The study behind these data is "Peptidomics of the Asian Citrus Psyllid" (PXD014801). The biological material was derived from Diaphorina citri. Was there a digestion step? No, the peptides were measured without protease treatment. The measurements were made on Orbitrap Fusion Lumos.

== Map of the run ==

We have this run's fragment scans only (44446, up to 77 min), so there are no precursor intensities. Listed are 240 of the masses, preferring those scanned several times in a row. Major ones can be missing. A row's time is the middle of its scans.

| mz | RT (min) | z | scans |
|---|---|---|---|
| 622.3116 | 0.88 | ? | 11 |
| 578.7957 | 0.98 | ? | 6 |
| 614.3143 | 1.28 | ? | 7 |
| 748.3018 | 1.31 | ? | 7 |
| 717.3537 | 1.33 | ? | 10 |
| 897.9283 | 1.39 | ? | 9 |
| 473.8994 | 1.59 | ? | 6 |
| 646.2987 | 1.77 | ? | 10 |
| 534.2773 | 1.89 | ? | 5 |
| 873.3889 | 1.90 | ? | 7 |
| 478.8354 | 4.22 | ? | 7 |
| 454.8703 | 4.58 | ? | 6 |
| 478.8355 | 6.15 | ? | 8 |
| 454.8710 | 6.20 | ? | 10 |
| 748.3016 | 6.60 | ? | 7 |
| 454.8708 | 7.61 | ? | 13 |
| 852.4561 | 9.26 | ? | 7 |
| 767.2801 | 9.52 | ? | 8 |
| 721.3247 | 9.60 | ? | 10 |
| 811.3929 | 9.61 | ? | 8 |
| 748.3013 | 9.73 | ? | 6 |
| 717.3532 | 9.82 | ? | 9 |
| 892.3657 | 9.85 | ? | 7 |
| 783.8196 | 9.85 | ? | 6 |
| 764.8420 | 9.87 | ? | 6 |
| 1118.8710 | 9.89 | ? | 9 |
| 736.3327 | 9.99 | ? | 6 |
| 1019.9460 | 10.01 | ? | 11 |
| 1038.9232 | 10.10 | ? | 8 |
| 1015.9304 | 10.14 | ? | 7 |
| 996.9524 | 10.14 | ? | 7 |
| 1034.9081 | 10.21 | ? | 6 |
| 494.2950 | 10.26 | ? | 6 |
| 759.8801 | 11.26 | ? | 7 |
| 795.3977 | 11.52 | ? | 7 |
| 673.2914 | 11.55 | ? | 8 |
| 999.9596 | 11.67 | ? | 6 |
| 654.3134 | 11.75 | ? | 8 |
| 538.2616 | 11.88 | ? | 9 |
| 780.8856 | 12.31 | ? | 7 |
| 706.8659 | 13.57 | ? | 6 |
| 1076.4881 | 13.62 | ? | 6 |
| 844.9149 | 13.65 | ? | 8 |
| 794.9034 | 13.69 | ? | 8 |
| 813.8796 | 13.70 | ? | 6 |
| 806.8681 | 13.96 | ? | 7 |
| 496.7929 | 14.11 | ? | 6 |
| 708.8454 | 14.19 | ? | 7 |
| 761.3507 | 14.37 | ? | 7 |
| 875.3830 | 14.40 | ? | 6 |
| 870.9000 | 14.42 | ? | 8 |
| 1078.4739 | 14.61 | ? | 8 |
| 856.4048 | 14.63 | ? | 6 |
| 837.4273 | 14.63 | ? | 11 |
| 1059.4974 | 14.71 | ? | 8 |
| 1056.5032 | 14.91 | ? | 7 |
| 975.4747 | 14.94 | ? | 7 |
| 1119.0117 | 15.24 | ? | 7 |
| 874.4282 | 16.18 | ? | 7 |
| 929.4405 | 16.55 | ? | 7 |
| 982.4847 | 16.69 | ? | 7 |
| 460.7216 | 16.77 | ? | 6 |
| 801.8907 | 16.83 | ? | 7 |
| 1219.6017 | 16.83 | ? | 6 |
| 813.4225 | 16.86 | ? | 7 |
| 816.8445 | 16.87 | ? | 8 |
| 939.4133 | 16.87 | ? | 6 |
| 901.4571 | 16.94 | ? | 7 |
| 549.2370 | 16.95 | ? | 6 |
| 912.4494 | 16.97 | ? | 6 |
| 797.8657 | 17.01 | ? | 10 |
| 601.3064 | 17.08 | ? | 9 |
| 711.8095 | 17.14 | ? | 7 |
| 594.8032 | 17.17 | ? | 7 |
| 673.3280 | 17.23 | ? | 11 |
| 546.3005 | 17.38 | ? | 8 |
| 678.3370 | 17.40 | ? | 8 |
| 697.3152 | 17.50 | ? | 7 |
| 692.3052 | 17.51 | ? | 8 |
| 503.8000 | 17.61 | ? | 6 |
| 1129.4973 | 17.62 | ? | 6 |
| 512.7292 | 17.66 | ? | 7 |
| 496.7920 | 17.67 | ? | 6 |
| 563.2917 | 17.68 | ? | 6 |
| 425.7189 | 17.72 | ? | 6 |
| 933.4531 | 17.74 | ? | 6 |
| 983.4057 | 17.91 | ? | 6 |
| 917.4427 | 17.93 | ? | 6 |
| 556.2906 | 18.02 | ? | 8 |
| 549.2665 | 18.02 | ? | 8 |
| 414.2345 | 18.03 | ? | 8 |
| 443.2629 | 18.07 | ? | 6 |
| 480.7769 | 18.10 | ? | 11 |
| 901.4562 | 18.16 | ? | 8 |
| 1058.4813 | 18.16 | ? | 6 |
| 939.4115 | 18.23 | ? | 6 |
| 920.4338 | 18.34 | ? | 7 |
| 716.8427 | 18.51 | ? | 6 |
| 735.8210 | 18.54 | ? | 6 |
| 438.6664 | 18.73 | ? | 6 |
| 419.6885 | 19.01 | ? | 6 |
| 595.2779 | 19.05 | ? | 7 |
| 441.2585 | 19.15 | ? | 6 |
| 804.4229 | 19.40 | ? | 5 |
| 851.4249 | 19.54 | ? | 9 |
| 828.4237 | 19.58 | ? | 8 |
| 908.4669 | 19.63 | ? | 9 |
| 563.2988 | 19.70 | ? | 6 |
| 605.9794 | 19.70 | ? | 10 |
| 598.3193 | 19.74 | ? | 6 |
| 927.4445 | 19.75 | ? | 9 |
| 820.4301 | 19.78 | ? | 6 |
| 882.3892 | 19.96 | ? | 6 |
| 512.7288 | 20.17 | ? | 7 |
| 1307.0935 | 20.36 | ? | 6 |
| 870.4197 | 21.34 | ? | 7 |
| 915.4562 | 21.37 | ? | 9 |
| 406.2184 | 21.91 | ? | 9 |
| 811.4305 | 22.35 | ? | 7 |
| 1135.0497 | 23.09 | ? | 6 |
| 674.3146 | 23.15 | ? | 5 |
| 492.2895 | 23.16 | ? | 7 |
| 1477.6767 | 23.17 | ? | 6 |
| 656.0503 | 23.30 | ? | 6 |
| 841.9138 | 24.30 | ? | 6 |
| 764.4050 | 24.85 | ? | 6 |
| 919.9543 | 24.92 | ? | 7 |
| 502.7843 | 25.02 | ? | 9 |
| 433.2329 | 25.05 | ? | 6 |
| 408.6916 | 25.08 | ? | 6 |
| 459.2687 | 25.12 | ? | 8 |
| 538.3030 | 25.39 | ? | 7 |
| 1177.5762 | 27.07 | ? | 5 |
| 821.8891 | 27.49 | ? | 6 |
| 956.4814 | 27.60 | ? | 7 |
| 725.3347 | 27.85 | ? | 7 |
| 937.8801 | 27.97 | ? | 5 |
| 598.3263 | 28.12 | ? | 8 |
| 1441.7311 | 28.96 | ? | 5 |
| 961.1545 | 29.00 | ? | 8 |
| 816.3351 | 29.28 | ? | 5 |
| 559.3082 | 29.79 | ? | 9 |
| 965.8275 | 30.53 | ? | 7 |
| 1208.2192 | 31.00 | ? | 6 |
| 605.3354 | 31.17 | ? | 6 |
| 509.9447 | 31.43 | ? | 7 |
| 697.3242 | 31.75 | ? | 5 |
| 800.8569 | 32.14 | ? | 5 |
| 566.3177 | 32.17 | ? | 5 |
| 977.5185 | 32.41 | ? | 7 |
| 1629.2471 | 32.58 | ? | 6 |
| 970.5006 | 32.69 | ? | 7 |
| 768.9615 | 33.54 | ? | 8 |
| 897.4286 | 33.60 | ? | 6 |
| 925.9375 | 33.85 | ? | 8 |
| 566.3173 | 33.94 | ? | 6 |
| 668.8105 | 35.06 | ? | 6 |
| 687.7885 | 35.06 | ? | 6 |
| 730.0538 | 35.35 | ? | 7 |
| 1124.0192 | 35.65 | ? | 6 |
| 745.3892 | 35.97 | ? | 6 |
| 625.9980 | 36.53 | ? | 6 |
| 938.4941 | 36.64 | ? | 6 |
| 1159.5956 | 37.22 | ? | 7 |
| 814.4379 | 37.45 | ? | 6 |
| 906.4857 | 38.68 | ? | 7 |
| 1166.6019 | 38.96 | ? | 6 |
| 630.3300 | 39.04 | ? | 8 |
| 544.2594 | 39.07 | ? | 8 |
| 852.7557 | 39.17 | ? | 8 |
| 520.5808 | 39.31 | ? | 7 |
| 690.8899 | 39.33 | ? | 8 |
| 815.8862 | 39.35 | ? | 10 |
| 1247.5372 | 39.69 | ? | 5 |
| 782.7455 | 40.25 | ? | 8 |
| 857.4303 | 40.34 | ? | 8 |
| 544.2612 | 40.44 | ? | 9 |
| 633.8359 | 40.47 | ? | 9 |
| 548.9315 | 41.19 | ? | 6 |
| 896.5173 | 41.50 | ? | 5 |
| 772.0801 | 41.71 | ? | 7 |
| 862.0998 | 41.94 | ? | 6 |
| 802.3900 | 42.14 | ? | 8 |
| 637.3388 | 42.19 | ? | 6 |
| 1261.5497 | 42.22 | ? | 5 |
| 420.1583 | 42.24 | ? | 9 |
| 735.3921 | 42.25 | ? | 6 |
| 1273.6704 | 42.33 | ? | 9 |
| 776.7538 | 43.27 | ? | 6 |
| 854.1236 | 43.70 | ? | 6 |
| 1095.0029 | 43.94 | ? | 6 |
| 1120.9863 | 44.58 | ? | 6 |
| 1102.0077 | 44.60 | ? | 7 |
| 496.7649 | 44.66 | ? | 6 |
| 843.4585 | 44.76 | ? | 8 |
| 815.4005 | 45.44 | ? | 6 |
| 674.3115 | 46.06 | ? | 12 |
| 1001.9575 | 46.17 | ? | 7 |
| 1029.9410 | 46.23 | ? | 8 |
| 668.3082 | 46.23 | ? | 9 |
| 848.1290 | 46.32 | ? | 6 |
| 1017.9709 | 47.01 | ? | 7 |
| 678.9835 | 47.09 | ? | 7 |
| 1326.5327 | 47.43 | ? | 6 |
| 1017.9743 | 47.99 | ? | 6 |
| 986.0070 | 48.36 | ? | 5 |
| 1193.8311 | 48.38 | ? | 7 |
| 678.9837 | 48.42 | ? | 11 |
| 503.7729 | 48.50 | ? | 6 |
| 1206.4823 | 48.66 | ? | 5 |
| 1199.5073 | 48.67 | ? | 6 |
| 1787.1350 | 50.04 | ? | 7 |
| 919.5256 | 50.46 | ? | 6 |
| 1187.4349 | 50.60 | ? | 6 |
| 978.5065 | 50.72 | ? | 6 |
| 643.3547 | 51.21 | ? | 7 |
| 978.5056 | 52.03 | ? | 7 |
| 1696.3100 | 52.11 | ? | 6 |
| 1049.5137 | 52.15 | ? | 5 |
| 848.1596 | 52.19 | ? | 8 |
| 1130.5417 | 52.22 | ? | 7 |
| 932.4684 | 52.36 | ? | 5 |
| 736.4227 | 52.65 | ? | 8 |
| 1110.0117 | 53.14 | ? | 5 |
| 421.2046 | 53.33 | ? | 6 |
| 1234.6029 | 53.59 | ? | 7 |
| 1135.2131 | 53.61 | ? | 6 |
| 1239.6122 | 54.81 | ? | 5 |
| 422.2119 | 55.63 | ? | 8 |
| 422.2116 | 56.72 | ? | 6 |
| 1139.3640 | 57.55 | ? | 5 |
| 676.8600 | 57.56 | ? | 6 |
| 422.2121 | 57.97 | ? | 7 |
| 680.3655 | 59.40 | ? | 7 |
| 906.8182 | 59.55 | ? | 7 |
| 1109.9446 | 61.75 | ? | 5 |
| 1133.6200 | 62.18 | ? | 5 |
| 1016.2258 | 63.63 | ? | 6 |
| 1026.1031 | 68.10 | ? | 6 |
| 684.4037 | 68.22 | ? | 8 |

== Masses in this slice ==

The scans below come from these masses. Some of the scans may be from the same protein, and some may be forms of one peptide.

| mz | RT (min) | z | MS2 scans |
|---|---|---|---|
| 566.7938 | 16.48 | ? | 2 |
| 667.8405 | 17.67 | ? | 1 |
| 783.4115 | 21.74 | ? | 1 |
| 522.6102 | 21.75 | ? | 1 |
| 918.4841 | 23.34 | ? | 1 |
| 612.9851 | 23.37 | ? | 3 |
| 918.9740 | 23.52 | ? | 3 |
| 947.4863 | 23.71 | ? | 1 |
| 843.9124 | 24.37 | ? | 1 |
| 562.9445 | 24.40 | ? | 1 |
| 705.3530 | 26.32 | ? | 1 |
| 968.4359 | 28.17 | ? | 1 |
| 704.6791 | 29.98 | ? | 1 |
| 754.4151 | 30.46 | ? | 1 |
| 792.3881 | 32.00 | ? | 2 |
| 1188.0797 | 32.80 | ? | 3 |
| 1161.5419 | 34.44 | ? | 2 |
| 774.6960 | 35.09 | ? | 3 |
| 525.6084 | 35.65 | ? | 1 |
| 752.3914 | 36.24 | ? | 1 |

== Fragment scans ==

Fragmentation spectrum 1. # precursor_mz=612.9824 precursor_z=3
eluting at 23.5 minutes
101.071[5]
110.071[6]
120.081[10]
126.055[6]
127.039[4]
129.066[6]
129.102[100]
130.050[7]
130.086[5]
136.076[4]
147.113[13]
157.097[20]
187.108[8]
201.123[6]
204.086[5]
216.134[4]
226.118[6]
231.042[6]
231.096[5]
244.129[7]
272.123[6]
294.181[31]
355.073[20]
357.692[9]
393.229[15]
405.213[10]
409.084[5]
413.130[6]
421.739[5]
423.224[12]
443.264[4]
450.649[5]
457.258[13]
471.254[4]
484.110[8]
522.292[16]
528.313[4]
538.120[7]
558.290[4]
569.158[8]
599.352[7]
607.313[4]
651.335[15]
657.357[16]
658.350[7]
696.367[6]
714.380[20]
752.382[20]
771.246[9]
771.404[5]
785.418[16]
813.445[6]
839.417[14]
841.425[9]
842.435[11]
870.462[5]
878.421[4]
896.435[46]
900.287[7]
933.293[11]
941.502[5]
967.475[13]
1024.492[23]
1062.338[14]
Peptide: GVDKKADVGAGSTEVEFK (0.99)
What each peak is: 147.113 (y1 +K); 294.181 (y2 +F); 423.224 (y3 +E); 522.292 (y4 +V); 651.335 (y5 +E); 752.382 (y6 +T); 839.417 (y7 +S); 896.435 (y8 +G); 967.475 (y9 +A); 1024.492 (y10 +G); 157.097 (b2 +GV); 272.123 (b3 +D); 528.313 (b5 +KK); 599.352 (b6 +A); 714.380 (b7 +D); 357.692 (b7++); 813.445 (b8 +V); 870.462 (b9 +G); 941.502 (b10 +A); 471.254 (b10++); 130.086 (y1-NH3); 405.213 (y3-H2O); 878.421 (y8-H2O); 696.367 (b7-H2O); 129.102 (a2); 244.129 (a3); 607.313 (p-NH3+++); 101.071 (internal GA-CO); 129.066 (internal GA); 231.096 (internal TE); 443.264 (internal DKKA); 120.081 (immonium F)

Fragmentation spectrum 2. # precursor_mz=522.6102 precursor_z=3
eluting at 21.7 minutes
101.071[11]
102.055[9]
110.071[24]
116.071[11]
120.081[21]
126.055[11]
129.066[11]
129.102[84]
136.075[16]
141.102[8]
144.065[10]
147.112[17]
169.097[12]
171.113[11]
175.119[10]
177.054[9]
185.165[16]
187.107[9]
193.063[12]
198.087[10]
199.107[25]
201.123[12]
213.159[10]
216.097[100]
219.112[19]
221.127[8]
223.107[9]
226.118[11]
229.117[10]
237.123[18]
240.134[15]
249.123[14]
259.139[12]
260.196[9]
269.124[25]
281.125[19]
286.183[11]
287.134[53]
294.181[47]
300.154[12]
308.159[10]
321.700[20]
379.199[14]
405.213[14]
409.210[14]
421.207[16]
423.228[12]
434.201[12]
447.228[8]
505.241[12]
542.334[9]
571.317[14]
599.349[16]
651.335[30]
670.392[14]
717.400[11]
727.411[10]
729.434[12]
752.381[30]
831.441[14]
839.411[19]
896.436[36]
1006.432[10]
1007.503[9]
Relative to scan 1, the neutral mass is about 271.12 Da lighter. The peaks in common include scan 1's y1, y2, y3, y5, y6, y7 and y8. Moved by the same mass: that scan's b8 to 542.334 (b5 here), b9 to 599.349 (b6 here), b10 to 670.392 (b7 here).
Peptide: KKADVGAGSTEVEFK (0.99)
What each peak is: 147.112 (y1 +K); 294.181 (y2 +F); 423.228 (y3 +E); 651.335 (y5 +EV); 752.381 (y6 +T); 839.411 (y7 +S); 896.436 (y8 +G); 129.102 (b2++ +KK); 542.334 (b5 +ADV); 599.349 (b6 +G); 670.392 (b7 +A); 727.411 (b8 +G); 405.213 (y3-H2O); 198.087 (internal AGS-H2O); 216.097 (internal AGS); 102.055 (immonium E); 120.081 (immonium F)

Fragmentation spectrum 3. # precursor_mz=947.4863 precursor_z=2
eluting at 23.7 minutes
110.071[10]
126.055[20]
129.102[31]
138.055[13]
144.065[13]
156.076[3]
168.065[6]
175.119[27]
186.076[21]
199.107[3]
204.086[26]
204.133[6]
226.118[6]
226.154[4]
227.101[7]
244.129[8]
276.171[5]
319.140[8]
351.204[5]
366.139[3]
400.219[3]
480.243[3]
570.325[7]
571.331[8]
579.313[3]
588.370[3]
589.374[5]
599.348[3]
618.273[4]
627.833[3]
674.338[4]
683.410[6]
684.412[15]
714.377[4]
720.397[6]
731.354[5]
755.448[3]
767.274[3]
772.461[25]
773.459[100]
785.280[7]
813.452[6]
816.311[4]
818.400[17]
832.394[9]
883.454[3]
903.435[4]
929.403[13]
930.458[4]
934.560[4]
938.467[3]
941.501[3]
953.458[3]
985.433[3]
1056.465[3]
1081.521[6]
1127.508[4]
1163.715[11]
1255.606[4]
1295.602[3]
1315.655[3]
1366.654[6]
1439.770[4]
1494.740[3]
Compared with scan 1, the neutral mass is about 57.03 Da heavier. The peaks in common include scan 1's b6, b7, b8 and b10. Shifted by that mass: that scan's y2 to 351.204 (y3 here), y4 to 579.313 (y5 here), y8 to 953.458 (y9 here), y10 to 1081.521 (y11 here).
Peptide: GVDKKADVGAGSTEVEFKG (0.99)
What each peak is: 204.133 (y2 +KG); 351.204 (y3 +F); 480.243 (y4 +E); 579.313 (y5 +V); 953.458 (y9); 1081.521 (y11 +GA); 1295.602 (y13 +DV); 1366.654 (y14 +A); 1494.740 (y15 +K); 400.219 (b4); 599.348 (b6 +KA); 714.377 (b7 +D); 813.452 (b8 +V); 941.501 (b10 +GA); 1315.655 (b14); 129.102 (a2); 244.129 (a3); 938.467 (p-H2O++)

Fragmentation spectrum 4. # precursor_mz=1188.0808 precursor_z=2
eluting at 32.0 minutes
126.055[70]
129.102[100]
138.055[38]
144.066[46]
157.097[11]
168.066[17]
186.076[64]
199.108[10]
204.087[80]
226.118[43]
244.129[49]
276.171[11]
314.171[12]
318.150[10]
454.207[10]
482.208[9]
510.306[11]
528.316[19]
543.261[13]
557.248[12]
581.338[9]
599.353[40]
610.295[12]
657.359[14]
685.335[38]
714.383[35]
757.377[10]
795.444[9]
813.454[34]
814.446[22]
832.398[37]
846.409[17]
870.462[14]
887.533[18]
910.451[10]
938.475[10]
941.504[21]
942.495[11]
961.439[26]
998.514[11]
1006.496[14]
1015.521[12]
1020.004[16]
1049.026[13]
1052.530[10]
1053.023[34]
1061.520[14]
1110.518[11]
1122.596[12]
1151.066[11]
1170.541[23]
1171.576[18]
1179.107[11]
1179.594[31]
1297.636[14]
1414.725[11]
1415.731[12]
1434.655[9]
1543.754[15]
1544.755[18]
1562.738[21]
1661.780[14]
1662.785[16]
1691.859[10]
Compared with scan 3, this peptide measures about 481.19 Da heavier. Shared peaks include scan 3's b6, b7, b8 and b10. Shifted by that mass: that scan's y2 to 685.335 (y7 here), y3 to 832.398 (y8 here), y4 to 961.439 (y9 here), y9 to 1434.655 (y14 here), y11 to 1562.738 (y16 here).
Peptide: GVDKKADVGAGSTEVEFKGYGGFG (0.99)
What each peak is: 685.335 (y7); 832.398 (y8 +F); 961.439 (y9 +E); 1434.655 (y14); 1562.738 (y16 +GA); 1661.780 (y17 +V); 1052.530 (y21++); 157.097 (b2 +GV); 528.316 (b5 +DKK); 599.353 (b6 +A); 714.383 (b7 +D); 813.454 (b8 +V); 870.462 (b9 +G); 941.504 (b10 +A); 998.514 (b11 +G); 1414.725 (b15); 1543.754 (b16 +E); 938.475 (b19++ +FKG); 1020.004 (b20++ +Y); 1151.066 (y23-NH3++); 510.306 (b5-H2O); 581.338 (b6-H2O); 795.444 (b8-H2O); 1297.636 (b14-H2O); 129.102 (a2); 244.129 (a3); 276.171 (internal FK); 1415.731 (b15 isotope); 1544.755 (b16 isotope); 1662.785 (y17 isotope)

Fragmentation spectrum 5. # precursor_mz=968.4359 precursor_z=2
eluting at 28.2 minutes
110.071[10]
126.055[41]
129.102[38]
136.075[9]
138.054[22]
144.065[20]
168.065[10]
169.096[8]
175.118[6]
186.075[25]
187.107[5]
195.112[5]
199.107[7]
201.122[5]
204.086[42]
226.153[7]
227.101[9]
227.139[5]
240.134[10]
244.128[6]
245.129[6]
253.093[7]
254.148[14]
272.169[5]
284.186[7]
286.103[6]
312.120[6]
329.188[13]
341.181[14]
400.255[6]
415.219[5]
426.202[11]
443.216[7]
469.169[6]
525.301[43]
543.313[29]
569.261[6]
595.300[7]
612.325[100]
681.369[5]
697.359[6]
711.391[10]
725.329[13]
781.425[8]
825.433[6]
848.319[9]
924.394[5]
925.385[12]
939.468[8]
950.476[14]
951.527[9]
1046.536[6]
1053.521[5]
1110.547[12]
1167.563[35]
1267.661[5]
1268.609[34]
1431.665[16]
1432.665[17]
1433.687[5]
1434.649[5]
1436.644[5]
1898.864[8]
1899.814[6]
Peptide: GGSSSEYTGGNNNVPWGPR (0.99)
What each peak is: 175.118 (y1 +R); 272.169 (y2 +P); 329.188 (y3 +G); 612.325 (y5 +PW); 711.391 (y6 +V); 825.433 (y7 +N); 939.468 (y8 +N); 1053.521 (y9 +N); 1110.547 (y10 +G); 1167.563 (y11 +G); 1268.609 (y12 +T); 1431.665 (y13 +Y); 595.300 (y5-NH3); 136.075 (immonium Y); 1432.665 (y13 isotope)

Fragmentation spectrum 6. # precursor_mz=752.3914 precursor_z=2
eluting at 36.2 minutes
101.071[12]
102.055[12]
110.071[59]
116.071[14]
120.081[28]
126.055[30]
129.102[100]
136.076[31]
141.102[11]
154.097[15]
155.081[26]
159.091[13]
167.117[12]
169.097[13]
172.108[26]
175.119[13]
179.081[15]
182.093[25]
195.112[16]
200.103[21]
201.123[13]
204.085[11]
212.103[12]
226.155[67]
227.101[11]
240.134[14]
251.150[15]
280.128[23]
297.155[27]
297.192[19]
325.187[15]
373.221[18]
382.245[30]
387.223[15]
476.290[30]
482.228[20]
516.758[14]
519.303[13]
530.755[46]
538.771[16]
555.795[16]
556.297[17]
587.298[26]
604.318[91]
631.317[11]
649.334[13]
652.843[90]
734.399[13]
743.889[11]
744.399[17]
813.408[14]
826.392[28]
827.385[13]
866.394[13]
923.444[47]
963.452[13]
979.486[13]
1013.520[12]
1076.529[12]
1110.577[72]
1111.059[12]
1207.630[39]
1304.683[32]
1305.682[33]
Peptide: QAPPPSIMYHHLL (0.99)
What each peak is: 382.245 (y3 +HLL); 519.303 (y4 +H); 813.408 (y6 +MY); 1013.520 (y8 +SI); 1110.577 (y9 +P); 555.795 (y9++); 1207.630 (y10 +P); 604.318 (y10++); 1304.683 (y11 +P); 652.843 (y11++); 200.103 (b2 +QA); 297.155 (b3 +P); 182.093 (b2-H2O); 280.128 (b3-NH3); 101.071 (a1); 172.108 (a2); 141.102 (internal AP-CO); 167.117 (internal PP-CO); 169.097 (internal AP); 195.112 (internal PP); 201.123 (internal SI); 251.150 (internal HL); 110.071 (immonium H); 136.076 (immonium Y); 556.297 (y9++ isotope); 1305.682 (y11 isotope)

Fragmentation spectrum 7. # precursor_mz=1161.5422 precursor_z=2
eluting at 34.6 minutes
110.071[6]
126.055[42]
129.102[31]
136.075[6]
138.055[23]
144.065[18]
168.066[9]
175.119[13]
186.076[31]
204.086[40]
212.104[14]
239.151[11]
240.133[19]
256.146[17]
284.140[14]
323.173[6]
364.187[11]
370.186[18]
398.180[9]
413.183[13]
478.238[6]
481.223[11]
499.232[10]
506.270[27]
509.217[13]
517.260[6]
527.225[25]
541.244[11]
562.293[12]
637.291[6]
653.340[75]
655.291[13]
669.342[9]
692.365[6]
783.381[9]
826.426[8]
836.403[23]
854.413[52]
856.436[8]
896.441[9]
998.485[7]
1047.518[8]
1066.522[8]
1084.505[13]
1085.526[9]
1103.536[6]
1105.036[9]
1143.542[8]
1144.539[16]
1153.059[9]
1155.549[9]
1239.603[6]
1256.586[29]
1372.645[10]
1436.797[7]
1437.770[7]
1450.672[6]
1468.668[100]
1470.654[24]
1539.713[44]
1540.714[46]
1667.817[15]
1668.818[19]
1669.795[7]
Peptide: GGPWEQKAPDTASTQDFPSFR (0.99)
What each peak is: 175.119 (y1 +R); 506.270 (y4 +PSF); 653.340 (y5 +F); 896.441 (y7 +QD); 1084.505 (y9 +ST); 1155.549 (y10 +A); 1256.586 (y11 +T); 1468.668 (y13 +PD); 1539.713 (y14 +A); 1667.817 (y15 +K); 212.104 (b3 +GGP); 398.180 (b4 +W); 527.225 (b5 +E); 655.291 (b6 +Q); 783.381 (b7 +K); 854.413 (b8 +A); 1450.672 (y13-H2O); 509.217 (b5-H2O); 836.403 (b8-H2O); 370.186 (a4); 499.232 (a5); 826.426 (a8); 256.146 (internal PW-CO); 284.140 (internal PW); 413.183 (internal PWE); 541.244 (internal PWEQ); 1540.714 (y14 isotope); 1668.818 (y15 isotope)

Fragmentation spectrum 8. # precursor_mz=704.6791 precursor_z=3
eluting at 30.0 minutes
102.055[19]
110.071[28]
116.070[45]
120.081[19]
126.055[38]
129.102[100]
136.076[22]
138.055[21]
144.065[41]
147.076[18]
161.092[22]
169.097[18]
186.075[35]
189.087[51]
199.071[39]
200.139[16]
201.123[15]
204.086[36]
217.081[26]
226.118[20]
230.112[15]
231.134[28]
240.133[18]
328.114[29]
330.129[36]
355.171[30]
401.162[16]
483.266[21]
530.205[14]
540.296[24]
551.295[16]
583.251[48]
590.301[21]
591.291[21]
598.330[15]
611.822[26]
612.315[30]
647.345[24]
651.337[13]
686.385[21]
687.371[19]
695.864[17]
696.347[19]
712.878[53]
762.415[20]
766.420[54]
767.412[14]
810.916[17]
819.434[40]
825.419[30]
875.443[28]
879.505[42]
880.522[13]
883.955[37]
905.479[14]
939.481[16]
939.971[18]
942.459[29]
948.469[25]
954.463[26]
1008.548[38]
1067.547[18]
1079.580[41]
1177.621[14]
Peptide: DTEENVTQKLENVEKHAQ (0.99)
What each peak is: 147.076 (y1 +Q); 355.171 (y3 +HA); 483.266 (y4 +K); 612.315 (y5 +E); 825.419 (y7 +NV); 954.463 (y8 +E); 1067.547 (y9 +L); 598.330 (y10++ +K); 712.878 (y12++ +TQ); 762.415 (y13++ +V); 819.434 (y14++ +N); 883.955 (y15++ +E); 948.469 (y16++ +E); 217.081 (b2 +DT); 1177.621 (y10-H2O); 810.916 (y14-NH3++); 875.443 (y15-NH3++); 939.481 (y16-H2O++); 939.971 (y16-NH3++); 199.071 (b2-H2O); 328.114 (b3-H2O); 189.087 (a2); 102.055 (immonium E); 110.071 (immonium H)

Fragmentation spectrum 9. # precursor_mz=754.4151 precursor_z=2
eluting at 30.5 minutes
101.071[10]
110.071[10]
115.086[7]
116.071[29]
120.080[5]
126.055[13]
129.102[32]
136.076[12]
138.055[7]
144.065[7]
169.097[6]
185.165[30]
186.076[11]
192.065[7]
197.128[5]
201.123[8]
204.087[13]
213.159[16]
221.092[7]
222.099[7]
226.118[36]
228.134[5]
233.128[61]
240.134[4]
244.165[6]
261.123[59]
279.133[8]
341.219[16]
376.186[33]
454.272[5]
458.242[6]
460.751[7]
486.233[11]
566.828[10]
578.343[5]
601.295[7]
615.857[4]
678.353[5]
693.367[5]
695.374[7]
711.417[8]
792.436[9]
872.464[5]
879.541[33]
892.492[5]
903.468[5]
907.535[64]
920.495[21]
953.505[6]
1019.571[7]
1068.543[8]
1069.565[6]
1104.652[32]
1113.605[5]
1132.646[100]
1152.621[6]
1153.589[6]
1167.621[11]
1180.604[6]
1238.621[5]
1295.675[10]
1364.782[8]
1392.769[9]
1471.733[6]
Peptide: IVQVDRPVPQPYP (0.99)
What each peak is: 116.071 (y1 +P); 279.133 (y2 +Y); 376.186 (y3 +P); 601.295 (y5 +PQ); 1068.543 (y9); 1167.621 (y10 +V); 1295.675 (y11 +Q); 213.159 (b2 +IV); 341.219 (b3 +Q); 711.417 (b6 +VDR); 907.535 (b8 +PV); 454.272 (b8++); 1132.646 (b10 +PQ); 566.828 (b10++); 1392.769 (b12 +PY); 261.123 (y2-H2O); 486.233 (y4-H2O); 185.165 (a2); 879.541 (a8); 1104.652 (a10); 197.128 (internal PV); 226.118 (internal PQ); 228.134 (internal VQ); 101.071 (immonium Q); 136.076 (immonium Y)

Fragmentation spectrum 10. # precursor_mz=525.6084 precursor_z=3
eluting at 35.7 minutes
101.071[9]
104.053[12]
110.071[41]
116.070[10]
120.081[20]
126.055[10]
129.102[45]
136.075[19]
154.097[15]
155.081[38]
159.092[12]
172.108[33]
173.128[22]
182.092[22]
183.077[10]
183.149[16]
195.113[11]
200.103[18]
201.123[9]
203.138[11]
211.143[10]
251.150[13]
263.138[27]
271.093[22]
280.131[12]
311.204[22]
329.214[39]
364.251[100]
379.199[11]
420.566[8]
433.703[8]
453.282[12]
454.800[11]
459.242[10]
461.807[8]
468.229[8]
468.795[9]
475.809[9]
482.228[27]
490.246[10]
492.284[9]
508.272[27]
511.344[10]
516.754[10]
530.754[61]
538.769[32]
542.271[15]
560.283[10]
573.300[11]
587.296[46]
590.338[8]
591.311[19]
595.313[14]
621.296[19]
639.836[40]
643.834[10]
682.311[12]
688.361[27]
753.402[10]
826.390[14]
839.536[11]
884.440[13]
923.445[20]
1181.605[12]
Compared with scan 6, this peptide measures about 71.04 Da heavier. Shared peaks include scan 6's b2. Shifted by that mass, divided by the ion's charge: that scan's y3 to 453.282 (y4 here), y4 to 590.338 (y5 here), y6 to 884.440 (y7 here), y9 to 1181.605 (y10 here), y9++ to 591.311 (y10++ here).
Peptide: QAPPPSIMYHHLLA (0.99)
What each peak is: 203.138 (y2 +LA); 453.282 (y4 +HL); 590.338 (y5 +H); 753.402 (y6 +Y); 884.440 (y7 +M); 1181.605 (y10 +PSI); 591.311 (y10++); 639.836 (y11++ +P); 688.361 (y12++ +P); 459.242 (y12+++); 200.103 (b2 +QA); 182.092 (b2-H2O); 183.077 (b2-NH3); 280.131 (b3-NH3); 560.283 (b6-H2O); 621.296 (b11-H2O++); 101.071 (a1); 172.108 (a2); 379.199 (internal PPPS); 492.284 (internal PPPSI); 104.053 (immonium M); 110.071 (immonium H); 136.075 (immonium Y)

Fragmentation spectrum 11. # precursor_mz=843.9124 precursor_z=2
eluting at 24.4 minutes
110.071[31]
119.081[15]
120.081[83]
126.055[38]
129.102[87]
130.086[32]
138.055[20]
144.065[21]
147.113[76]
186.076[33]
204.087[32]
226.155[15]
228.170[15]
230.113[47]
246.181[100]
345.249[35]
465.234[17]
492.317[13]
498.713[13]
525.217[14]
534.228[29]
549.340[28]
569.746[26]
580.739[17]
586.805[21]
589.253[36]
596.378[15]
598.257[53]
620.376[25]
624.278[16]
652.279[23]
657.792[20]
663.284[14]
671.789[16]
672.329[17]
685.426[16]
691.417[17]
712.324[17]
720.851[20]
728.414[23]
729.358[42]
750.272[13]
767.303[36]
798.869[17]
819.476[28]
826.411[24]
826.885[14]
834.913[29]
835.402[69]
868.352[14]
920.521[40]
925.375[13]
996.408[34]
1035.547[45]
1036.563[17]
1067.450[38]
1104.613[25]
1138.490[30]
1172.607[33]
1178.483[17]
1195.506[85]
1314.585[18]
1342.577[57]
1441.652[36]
Peptide: TQNGNHDTGAAAGFVVK (0.99)
What each peak is: 147.113 (y1 +K); 246.181 (y2 +V); 345.249 (y3 +V); 492.317 (y4 +F); 549.340 (y5 +G); 620.376 (y6 +A); 691.417 (y7 +A); 819.476 (y9 +GA); 920.521 (y10 +T); 1035.547 (y11 +D); 1172.607 (y12 +H); 586.805 (y12++); 729.358 (y15++ +NGN); 230.113 (b2 +TQ); 652.279 (b6); 767.303 (b7 +D); 868.352 (b8 +T); 925.375 (b9 +G); 996.408 (b10 +A); 498.713 (b10++); 1067.450 (b11 +A); 534.228 (b11++); 1138.490 (b12 +A); 569.746 (b12++); 1195.506 (b13 +G); 598.257 (b13++); 1342.577 (b14 +F); 671.789 (b14++); 1441.652 (b15 +V); 129.102 (y1-H2O); 130.086 (y1-NH3); 228.170 (y2-H2O); 720.851 (y15-NH3++); 750.272 (b7-NH3); 525.217 (b11-H2O++); 1178.483 (b13-NH3); 589.253 (b13-H2O++); 663.284 (b14-NH3++); 712.324 (b15-H2O++); 1314.585 (a14); 834.913 (p-H2O++); 835.402 (p-NH3++); 110.071 (immonium H); 120.081 (immonium F)

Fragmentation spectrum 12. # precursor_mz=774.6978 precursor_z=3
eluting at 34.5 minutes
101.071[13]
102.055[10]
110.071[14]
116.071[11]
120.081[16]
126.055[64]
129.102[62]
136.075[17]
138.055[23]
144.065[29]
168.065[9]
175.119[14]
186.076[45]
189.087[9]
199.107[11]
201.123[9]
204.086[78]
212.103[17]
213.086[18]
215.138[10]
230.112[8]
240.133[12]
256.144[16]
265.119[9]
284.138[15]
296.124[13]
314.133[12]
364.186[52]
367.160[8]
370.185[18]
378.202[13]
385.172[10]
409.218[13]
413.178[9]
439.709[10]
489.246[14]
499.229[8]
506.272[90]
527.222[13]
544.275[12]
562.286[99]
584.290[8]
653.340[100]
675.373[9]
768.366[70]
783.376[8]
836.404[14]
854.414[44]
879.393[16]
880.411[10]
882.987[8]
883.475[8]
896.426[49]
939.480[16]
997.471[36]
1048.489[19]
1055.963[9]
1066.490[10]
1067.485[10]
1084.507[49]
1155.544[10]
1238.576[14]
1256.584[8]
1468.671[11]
Same neutral mass as scan 7, in a different charge state and at about the same time. The peaks in common include that scan's y1, y4, y5, y7, y9, y10, y11 and y13.
Peptide: GGPWEQKAPDTASTQDFPSFR (0.99)
What each peak is: 175.119 (y1 +R); 409.218 (y3 +SF); 506.272 (y4 +P); 653.340 (y5 +F); 768.366 (y6 +D); 896.426 (y7 +Q); 997.471 (y8 +T); 1084.507 (y9 +S); 1155.544 (y10 +A); 1256.584 (y11 +T); 1468.671 (y13 +PD); 212.103 (b3 +GGP); 527.222 (b5 +WE); 783.376 (b7 +QK); 854.414 (b8 +A); 1066.490 (b10 +PD); 1238.576 (b12 +TA); 489.246 (y4-NH3); 879.393 (y7-NH3); 439.709 (y7-H2O++); 1067.485 (y9-NH3); 836.404 (b8-H2O); 1048.489 (b10-H2O); 499.229 (a5); 189.087 (internal ST); 213.086 (internal PD); 230.112 (internal TQ); 256.144 (internal PW-CO); 284.138 (internal PW); 296.124 (internal PDT-H2O); 314.133 (internal PDT); 385.172 (internal APDT); 101.071 (immonium Q); 102.055 (immonium E); 120.081 (immonium F)

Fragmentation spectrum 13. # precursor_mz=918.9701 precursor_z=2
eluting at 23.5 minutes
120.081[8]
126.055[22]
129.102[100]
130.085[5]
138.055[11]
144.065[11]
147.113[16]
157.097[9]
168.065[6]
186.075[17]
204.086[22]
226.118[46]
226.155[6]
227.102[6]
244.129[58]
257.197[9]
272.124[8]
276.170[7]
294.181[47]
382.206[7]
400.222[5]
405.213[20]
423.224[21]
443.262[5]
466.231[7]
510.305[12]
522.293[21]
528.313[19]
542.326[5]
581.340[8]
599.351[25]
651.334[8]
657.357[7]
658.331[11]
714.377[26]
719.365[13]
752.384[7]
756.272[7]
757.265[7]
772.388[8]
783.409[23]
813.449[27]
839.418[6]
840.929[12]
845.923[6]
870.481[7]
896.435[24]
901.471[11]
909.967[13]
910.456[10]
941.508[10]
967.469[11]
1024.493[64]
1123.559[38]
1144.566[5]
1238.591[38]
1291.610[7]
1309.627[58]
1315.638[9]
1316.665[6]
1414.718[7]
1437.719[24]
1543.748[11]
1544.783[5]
The same neutral mass as scan 1, at another charge and at about the same time. Recurring here: scan 1's y3, y4, y5, y6, y7, y8, y9 and y10.
Peptide: GVDKKADVGAGSTEVEFK (0.99)
What each peak is: 147.113 (y1 +K); 294.181 (y2 +F); 423.224 (y3 +E); 522.293 (y4 +V); 651.334 (y5 +E); 752.384 (y6 +T); 839.418 (y7 +S); 896.435 (y8 +G); 967.469 (y9 +A); 1024.493 (y10 +G); 1123.559 (y11 +V); 1238.591 (y12 +D); 1309.627 (y13 +A); 1437.719 (y14 +K); 719.365 (y14++); 783.409 (y15++ +K); 840.929 (y16++ +D); 157.097 (b2 +GV); 272.124 (b3 +D); 400.222 (b4 +K); 528.313 (b5 +K); 599.351 (b6 +A); 714.377 (b7 +D); 813.449 (b8 +V); 941.508 (b10 +GA); 1315.638 (b14); 658.331 (b14++); 1414.718 (b15 +V); 1543.748 (b16 +E); 772.388 (b16++); 845.923 (b17++ +F); 130.085 (y1-NH3); 276.170 (y2-H2O); 405.213 (y3-H2O); 1291.610 (y13-H2O); 382.206 (b4-H2O); 510.305 (b5-H2O); 581.340 (b6-H2O); 129.102 (a2); 244.129 (a3); 909.967 (p-H2O++); 910.456 (p-NH3++); 257.197 (internal KK); 443.262 (internal DKKA); 120.081 (immonium F)

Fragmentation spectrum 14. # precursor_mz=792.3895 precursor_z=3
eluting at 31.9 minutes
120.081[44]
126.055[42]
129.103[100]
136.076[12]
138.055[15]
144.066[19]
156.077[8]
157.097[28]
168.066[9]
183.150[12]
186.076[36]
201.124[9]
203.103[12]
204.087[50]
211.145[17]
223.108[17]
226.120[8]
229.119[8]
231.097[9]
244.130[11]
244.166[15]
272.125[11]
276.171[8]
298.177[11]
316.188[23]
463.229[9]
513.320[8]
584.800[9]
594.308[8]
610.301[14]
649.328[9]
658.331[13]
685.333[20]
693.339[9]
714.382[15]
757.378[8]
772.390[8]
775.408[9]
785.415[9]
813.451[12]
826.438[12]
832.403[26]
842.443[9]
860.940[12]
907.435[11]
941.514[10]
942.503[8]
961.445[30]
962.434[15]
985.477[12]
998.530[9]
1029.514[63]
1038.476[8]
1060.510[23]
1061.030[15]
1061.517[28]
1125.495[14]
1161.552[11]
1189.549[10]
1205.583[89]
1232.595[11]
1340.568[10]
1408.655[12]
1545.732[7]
Same neutral mass as scan 4, in a different charge state and at about the same time. Recurring here: scan 4's b2, b7, b8, b10, b11, y7, y8 and y9.
Peptide: GVDKKADVGAGSTEVEFKGYGGFG (0.99)
What each peak is: 223.108 (y2 +FG); 685.333 (y7); 832.403 (y8 +F); 961.445 (y9 +E); 1060.510 (y10 +V); 1189.549 (y11 +E); 157.097 (b2 +GV); 272.125 (b3 +D); 714.382 (b7); 813.451 (b8 +V); 941.514 (b10 +GA); 998.530 (b11 +G); 658.331 (b14++ +STE); 772.390 (b16++ +VE); 584.800 (b13-H2O++); 649.328 (b14-H2O++); 129.103 (a2); 244.130 (a3); 120.081 (immonium F); 136.076 (immonium Y); 1061.517 (y10 isotope)

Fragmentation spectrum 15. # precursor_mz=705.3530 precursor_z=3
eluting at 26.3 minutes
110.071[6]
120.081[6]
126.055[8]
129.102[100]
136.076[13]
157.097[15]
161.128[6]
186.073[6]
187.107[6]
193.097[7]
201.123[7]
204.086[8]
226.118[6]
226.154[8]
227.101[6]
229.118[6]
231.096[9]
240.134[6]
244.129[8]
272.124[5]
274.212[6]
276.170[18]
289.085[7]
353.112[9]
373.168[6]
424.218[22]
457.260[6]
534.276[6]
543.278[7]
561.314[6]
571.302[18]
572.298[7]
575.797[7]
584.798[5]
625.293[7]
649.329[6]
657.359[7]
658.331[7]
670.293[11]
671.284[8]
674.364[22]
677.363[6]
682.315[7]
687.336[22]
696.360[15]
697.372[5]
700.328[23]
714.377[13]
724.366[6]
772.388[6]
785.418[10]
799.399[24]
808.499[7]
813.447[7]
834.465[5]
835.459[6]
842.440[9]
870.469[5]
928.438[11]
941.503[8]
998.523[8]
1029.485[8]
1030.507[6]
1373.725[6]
Against scan 3, the neutral mass is about 220.08 Da heavier. Recurring here: that scan's b7, b8 and b10. Shifted by that mass: that scan's y2 to 424.218 (y4 here), y4 to 700.328 (y6 here), y5 to 799.399 (y7 here).
Peptide: GVDKKADVGAGSTEVEFKGYG (0.99)
What each peak is: 424.218 (y4); 700.328 (y6 +EF); 799.399 (y7 +V); 928.438 (y8 +E); 1029.485 (y9 +T); 157.097 (b2 +GV); 272.124 (b3 +D); 714.377 (b7); 813.447 (b8 +V); 870.469 (b9 +G); 941.503 (b10 +A); 998.523 (b11 +G); 543.278 (b12++ +S); 658.331 (b14++ +TE); 772.388 (b16++ +VE); 682.315 (y6-H2O); 696.360 (b7-H2O); 534.276 (b12-H2O++); 584.798 (b13-H2O++); 649.329 (b14-H2O++); 129.102 (a2); 244.129 (a3); 201.123 (internal EV-CO); 229.118 (internal EV); 231.096 (internal TE); 276.170 (internal FK); 120.081 (immonium F); 136.076 (immonium Y)

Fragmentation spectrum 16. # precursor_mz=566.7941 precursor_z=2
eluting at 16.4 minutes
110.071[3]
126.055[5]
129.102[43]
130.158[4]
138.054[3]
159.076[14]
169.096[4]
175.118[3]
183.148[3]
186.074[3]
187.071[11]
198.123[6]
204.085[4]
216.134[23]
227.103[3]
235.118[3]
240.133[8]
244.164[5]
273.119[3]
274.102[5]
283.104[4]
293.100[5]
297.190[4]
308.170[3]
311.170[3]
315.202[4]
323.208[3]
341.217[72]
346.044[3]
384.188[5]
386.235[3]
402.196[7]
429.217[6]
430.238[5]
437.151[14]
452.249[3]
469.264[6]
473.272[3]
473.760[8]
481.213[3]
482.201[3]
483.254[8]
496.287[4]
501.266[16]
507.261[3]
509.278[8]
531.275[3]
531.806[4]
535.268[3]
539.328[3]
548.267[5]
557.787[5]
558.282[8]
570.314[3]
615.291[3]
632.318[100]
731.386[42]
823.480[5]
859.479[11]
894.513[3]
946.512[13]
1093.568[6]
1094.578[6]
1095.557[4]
Peptide: DASKVPRQMT (0.98)
What each peak is: 535.268 (y4); 632.318 (y5 +P); 731.386 (y6 +V); 859.479 (y7 +K); 430.238 (y7++); 946.512 (y8 +S); 473.760 (y8++); 509.278 (y9++ +A); 187.071 (b2 +DA); 274.102 (b3 +S); 402.196 (b4 +K); 501.266 (b5 +V); 507.261 (b9++); 615.291 (y5-NH3); 384.188 (b4-H2O); 483.254 (b5-H2O); 159.076 (a2); 473.272 (a5); 557.787 (p-H2O++); 558.282 (p-NH3++); 198.123 (internal SK-H2O); 216.134 (internal SK); 297.190 (internal SKV-H2O); 315.202 (internal SKV)

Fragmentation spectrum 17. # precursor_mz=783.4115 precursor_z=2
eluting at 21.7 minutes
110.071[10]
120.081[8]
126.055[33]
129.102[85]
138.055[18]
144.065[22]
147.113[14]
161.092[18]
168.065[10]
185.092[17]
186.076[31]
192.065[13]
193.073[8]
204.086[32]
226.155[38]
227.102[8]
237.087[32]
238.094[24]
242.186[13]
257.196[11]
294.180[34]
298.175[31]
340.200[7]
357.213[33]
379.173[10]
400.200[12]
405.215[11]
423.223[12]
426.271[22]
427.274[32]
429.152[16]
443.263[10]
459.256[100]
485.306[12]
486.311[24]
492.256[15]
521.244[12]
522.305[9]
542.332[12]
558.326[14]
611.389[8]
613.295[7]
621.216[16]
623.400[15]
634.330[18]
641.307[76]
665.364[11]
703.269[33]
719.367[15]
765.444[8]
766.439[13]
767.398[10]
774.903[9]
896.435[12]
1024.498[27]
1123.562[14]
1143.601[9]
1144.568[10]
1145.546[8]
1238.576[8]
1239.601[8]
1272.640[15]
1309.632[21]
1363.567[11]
The same neutral mass as scan 2, in a different charge state and at about the same time. Recurring here: scan 2's b5, y1, y2, y3 and y8.
Peptide: KKADVGAGSTEVEFK (0.99)
What each peak is: 147.113 (y1 +K); 294.180 (y2 +F); 423.223 (y3 +E); 896.435 (y8); 1024.498 (y10 +GA); 1123.562 (y11 +V); 1238.576 (y12 +D); 1309.632 (y13 +A); 719.367 (y14++ +K); 257.196 (b2 +KK); 443.263 (b4 +AD); 542.332 (b5 +V); 1143.601 (b12); 1272.640 (b13 +E); 129.102 (y1-H2O); 405.215 (y3-H2O); 774.903 (p-NH3++); 120.081 (immonium F)

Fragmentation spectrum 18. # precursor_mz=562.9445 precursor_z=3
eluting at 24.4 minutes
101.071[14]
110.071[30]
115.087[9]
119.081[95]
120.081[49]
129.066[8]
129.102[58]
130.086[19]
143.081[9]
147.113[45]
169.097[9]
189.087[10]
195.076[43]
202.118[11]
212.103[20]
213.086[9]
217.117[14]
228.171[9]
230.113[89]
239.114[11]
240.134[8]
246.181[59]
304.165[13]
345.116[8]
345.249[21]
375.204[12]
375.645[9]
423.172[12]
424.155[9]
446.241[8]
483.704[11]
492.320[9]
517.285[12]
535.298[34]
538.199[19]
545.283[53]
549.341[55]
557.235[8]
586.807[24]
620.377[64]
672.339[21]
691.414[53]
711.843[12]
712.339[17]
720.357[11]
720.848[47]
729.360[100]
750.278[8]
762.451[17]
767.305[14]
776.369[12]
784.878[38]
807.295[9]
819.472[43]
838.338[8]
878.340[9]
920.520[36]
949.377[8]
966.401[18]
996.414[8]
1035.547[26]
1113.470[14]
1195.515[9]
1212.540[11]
The same neutral mass as scan 11, in a different charge state and at about the same time. Shared peaks include scan 11's y5, y6, y7, y9, y10, y11, y12++ and y15++.
Peptide: TQNGNHDTGAAAGFVVK (0.99)
What each peak is: 147.113 (y1 +K); 246.181 (y2 +V); 345.249 (y3 +V); 492.320 (y4 +F); 549.341 (y5 +G); 620.377 (y6 +A); 691.414 (y7 +A); 762.451 (y8 +A); 819.472 (y9 +G); 920.520 (y10 +T); 1035.547 (y11 +D); 586.807 (y12++ +H); 672.339 (y14++ +GN); 729.360 (y15++ +N); 230.113 (b2 +TQ); 767.305 (b7); 996.414 (b10 +TGA); 1195.515 (b13 +AAG); 129.102 (y1-H2O); 130.086 (y1-NH3); 228.171 (y2-H2O); 720.357 (y15-H2O++); 720.848 (y15-NH3++); 784.878 (y16-NH3++); 212.103 (b2-H2O); 213.086 (b2-NH3); 750.278 (b7-NH3); 375.645 (b7-NH3++); 202.118 (a2); 115.087 (internal AA-CO); 129.066 (internal GA); 143.081 (internal AA); 304.165 (internal GFV); 375.204 (internal AGFV); 423.172 (internal NGNH); 424.155 (internal GNHD); 101.071 (immonium Q); 110.071 (immonium H); 120.081 (immonium F)

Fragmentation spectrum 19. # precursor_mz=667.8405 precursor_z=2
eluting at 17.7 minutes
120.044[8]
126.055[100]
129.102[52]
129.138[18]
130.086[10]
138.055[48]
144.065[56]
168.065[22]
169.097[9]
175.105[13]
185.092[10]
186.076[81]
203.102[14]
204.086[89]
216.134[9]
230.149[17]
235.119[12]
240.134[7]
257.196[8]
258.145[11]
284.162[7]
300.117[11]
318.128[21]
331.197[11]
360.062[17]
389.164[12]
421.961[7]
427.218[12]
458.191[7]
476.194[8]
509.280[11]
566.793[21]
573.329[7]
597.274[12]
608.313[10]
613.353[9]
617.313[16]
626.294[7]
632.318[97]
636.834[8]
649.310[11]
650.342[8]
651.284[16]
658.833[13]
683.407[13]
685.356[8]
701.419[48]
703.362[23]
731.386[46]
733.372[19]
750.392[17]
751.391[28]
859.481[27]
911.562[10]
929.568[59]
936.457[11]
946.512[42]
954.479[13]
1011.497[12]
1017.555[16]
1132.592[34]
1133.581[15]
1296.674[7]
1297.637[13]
Against scan 16, the neutral mass is about 202.09 Da heavier. Shared peaks include scan 16's y5, y6, y7, y8 and y9++. Shifted by that mass, divided by the ion's charge: that scan's b2 to 389.164 (b4 here), b3 to 476.194 (b5 here), b5 to 703.362 (b7 here), b9++ to 608.313 (b11++ here).
Peptide: TTDASKVPRQMT (0.99)
What each peak is: 632.318 (y5); 731.386 (y6 +V); 859.481 (y7 +K); 946.512 (y8 +S); 1017.555 (y9 +A); 509.280 (y9++); 566.793 (y10++ +D); 617.313 (y11++ +T); 203.102 (b2 +TT); 318.128 (b3 +D); 389.164 (b4 +A); 476.194 (b5 +S); 703.362 (b7 +KV); 608.313 (b11++); 185.092 (b2-H2O); 300.117 (b3-H2O); 458.191 (b5-H2O); 685.356 (b7-H2O); 175.105 (a2); 658.833 (p-H2O++)

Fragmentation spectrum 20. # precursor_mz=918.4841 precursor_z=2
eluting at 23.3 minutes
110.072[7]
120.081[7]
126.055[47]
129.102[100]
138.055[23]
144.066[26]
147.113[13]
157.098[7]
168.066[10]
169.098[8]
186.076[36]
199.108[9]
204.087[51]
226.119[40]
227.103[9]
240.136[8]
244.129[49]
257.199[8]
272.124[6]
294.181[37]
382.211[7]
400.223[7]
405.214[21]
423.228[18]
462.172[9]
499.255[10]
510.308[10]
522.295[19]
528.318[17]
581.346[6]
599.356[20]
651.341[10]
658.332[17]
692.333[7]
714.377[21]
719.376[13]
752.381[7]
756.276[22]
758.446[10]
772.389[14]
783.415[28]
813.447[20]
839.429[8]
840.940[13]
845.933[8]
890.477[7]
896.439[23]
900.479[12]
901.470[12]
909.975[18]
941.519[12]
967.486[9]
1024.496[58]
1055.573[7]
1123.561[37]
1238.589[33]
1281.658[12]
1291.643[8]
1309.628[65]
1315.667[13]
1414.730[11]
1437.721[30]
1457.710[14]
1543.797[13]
Compared with scan 1, this peptide measures about 0.97 Da lighter. Recurring here: scan 1's b2, b3, b5, b6, b7, b8 and b10.
Peptide: GVDKKADVGAGSTEVEFK-[-0.9840] (0.99)
What each peak is: 157.098 (b2 +GV); 272.124 (b3 +D); 400.223 (b4 +K); 528.318 (b5 +K); 599.356 (b6 +A); 714.377 (b7 +D); 813.447 (b8 +V); 941.519 (b10 +GA); 1315.667 (b14); 658.332 (b14++); 1414.730 (b15 +V); 1543.797 (b16 +E); 772.389 (b16++); 845.933 (b17++ +F); 405.214 (y3-NH3); 1291.643 (y13-NH3); 382.211 (b4-H2O); 510.308 (b5-H2O); 581.346 (b6-H2O); 129.102 (a2); 244.129 (a3); 909.975 (p-NH3++); 120.081 (immonium F)

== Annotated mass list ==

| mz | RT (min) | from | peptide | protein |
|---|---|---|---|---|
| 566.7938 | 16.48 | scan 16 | DASKVPRQMT | 40S ribosomal protein S10-like (Q0PXY1) |
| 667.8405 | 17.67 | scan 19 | TTDASKVPRQMT | 40S ribosomal protein S10-like (Q0PXY1) |
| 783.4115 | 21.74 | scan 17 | KKADVGAGSTEVEFK | 40S ribosomal protein S10-like (Q0PXY1) |
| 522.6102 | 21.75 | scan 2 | KKADVGAGSTEVEFK | 40S ribosomal protein S10-like (Q0PXY1) |
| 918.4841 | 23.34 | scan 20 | GVDKKADVGAGSTEVEFK-[-0.9840] | 40S ribosomal protein S10-like (Q0PXY1) |
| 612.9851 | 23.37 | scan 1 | GVDKKADVGAGSTEVEFK | 40S ribosomal protein S10-like (Q0PXY1) |
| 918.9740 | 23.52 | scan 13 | GVDKKADVGAGSTEVEFK | 40S ribosomal protein S10-like (Q0PXY1) |
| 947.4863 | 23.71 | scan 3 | GVDKKADVGAGSTEVEFKG | 40S ribosomal protein S10-like (Q0PXY1) |
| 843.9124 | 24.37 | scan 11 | TQNGNHDTGAAAGFVVK | Vigilin-like (A0A3Q0IN41) |
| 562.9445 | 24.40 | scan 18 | TQNGNHDTGAAAGFVVK | Vigilin-like (A0A3Q0IN41) |
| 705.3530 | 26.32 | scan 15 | GVDKKADVGAGSTEVEFKGYG | 40S ribosomal protein S10-like (Q0PXY1) |
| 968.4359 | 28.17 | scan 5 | GGSSSEYTGGNNNVPWGPR | Vigilin-like (A0A3Q0IN41) |
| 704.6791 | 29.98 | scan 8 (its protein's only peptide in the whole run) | DTEENVTQKLENVEKHAQ | Electron transfer flavoprotein regulatory factor 1 (A0A1S3D5Z6) (rests on one peptide) |
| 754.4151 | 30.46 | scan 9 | IVQVDRPVPQPYP | Titin-like (A0A1S4E664) |
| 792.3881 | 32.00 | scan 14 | GVDKKADVGAGSTEVEFKGYGGFG | 40S ribosomal protein S10-like (Q0PXY1) |
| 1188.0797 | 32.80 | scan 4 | GVDKKADVGAGSTEVEFKGYGGFG | 40S ribosomal protein S10-like (Q0PXY1) |
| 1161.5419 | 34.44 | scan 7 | GGPWEQKAPDTASTQDFPSFR | Vigilin-like (A0A3Q0IN41) |
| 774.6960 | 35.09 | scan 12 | GGPWEQKAPDTASTQDFPSFR | Vigilin-like (A0A3Q0IN41) |
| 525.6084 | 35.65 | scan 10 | QAPPPSIMYHHLLA | Leucine-rich repeat extensin-like protein 2 (A0A3Q0JCV9) |
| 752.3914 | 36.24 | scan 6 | QAPPPSIMYHHLL | Leucine-rich repeat extensin-like protein 2 (A0A3Q0JCV9) |

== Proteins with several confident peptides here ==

- Scans 1, 2, 3, 4, 13, 14, 15, 16, 17, 19 and 20: 7 peptides of 40S ribosomal protein S10-like (LOC103519819, Q0PXY1). These scans cover residues 97-108 and 129-152 of its 159 residues.
- Scans 5, 7, 11, 12 and 18: 3 peptides of Vigilin-like (LOC103524542, A0A3Q0IN41). These scans cover residues 941-997 of its 998 residues.
- Scans 6 and 10: 2 peptides of Leucine-rich repeat extensin-like protein 2 (LOC113470493, A0A3Q0JCV9). These scans cover residues 83-96 of its 145 residues.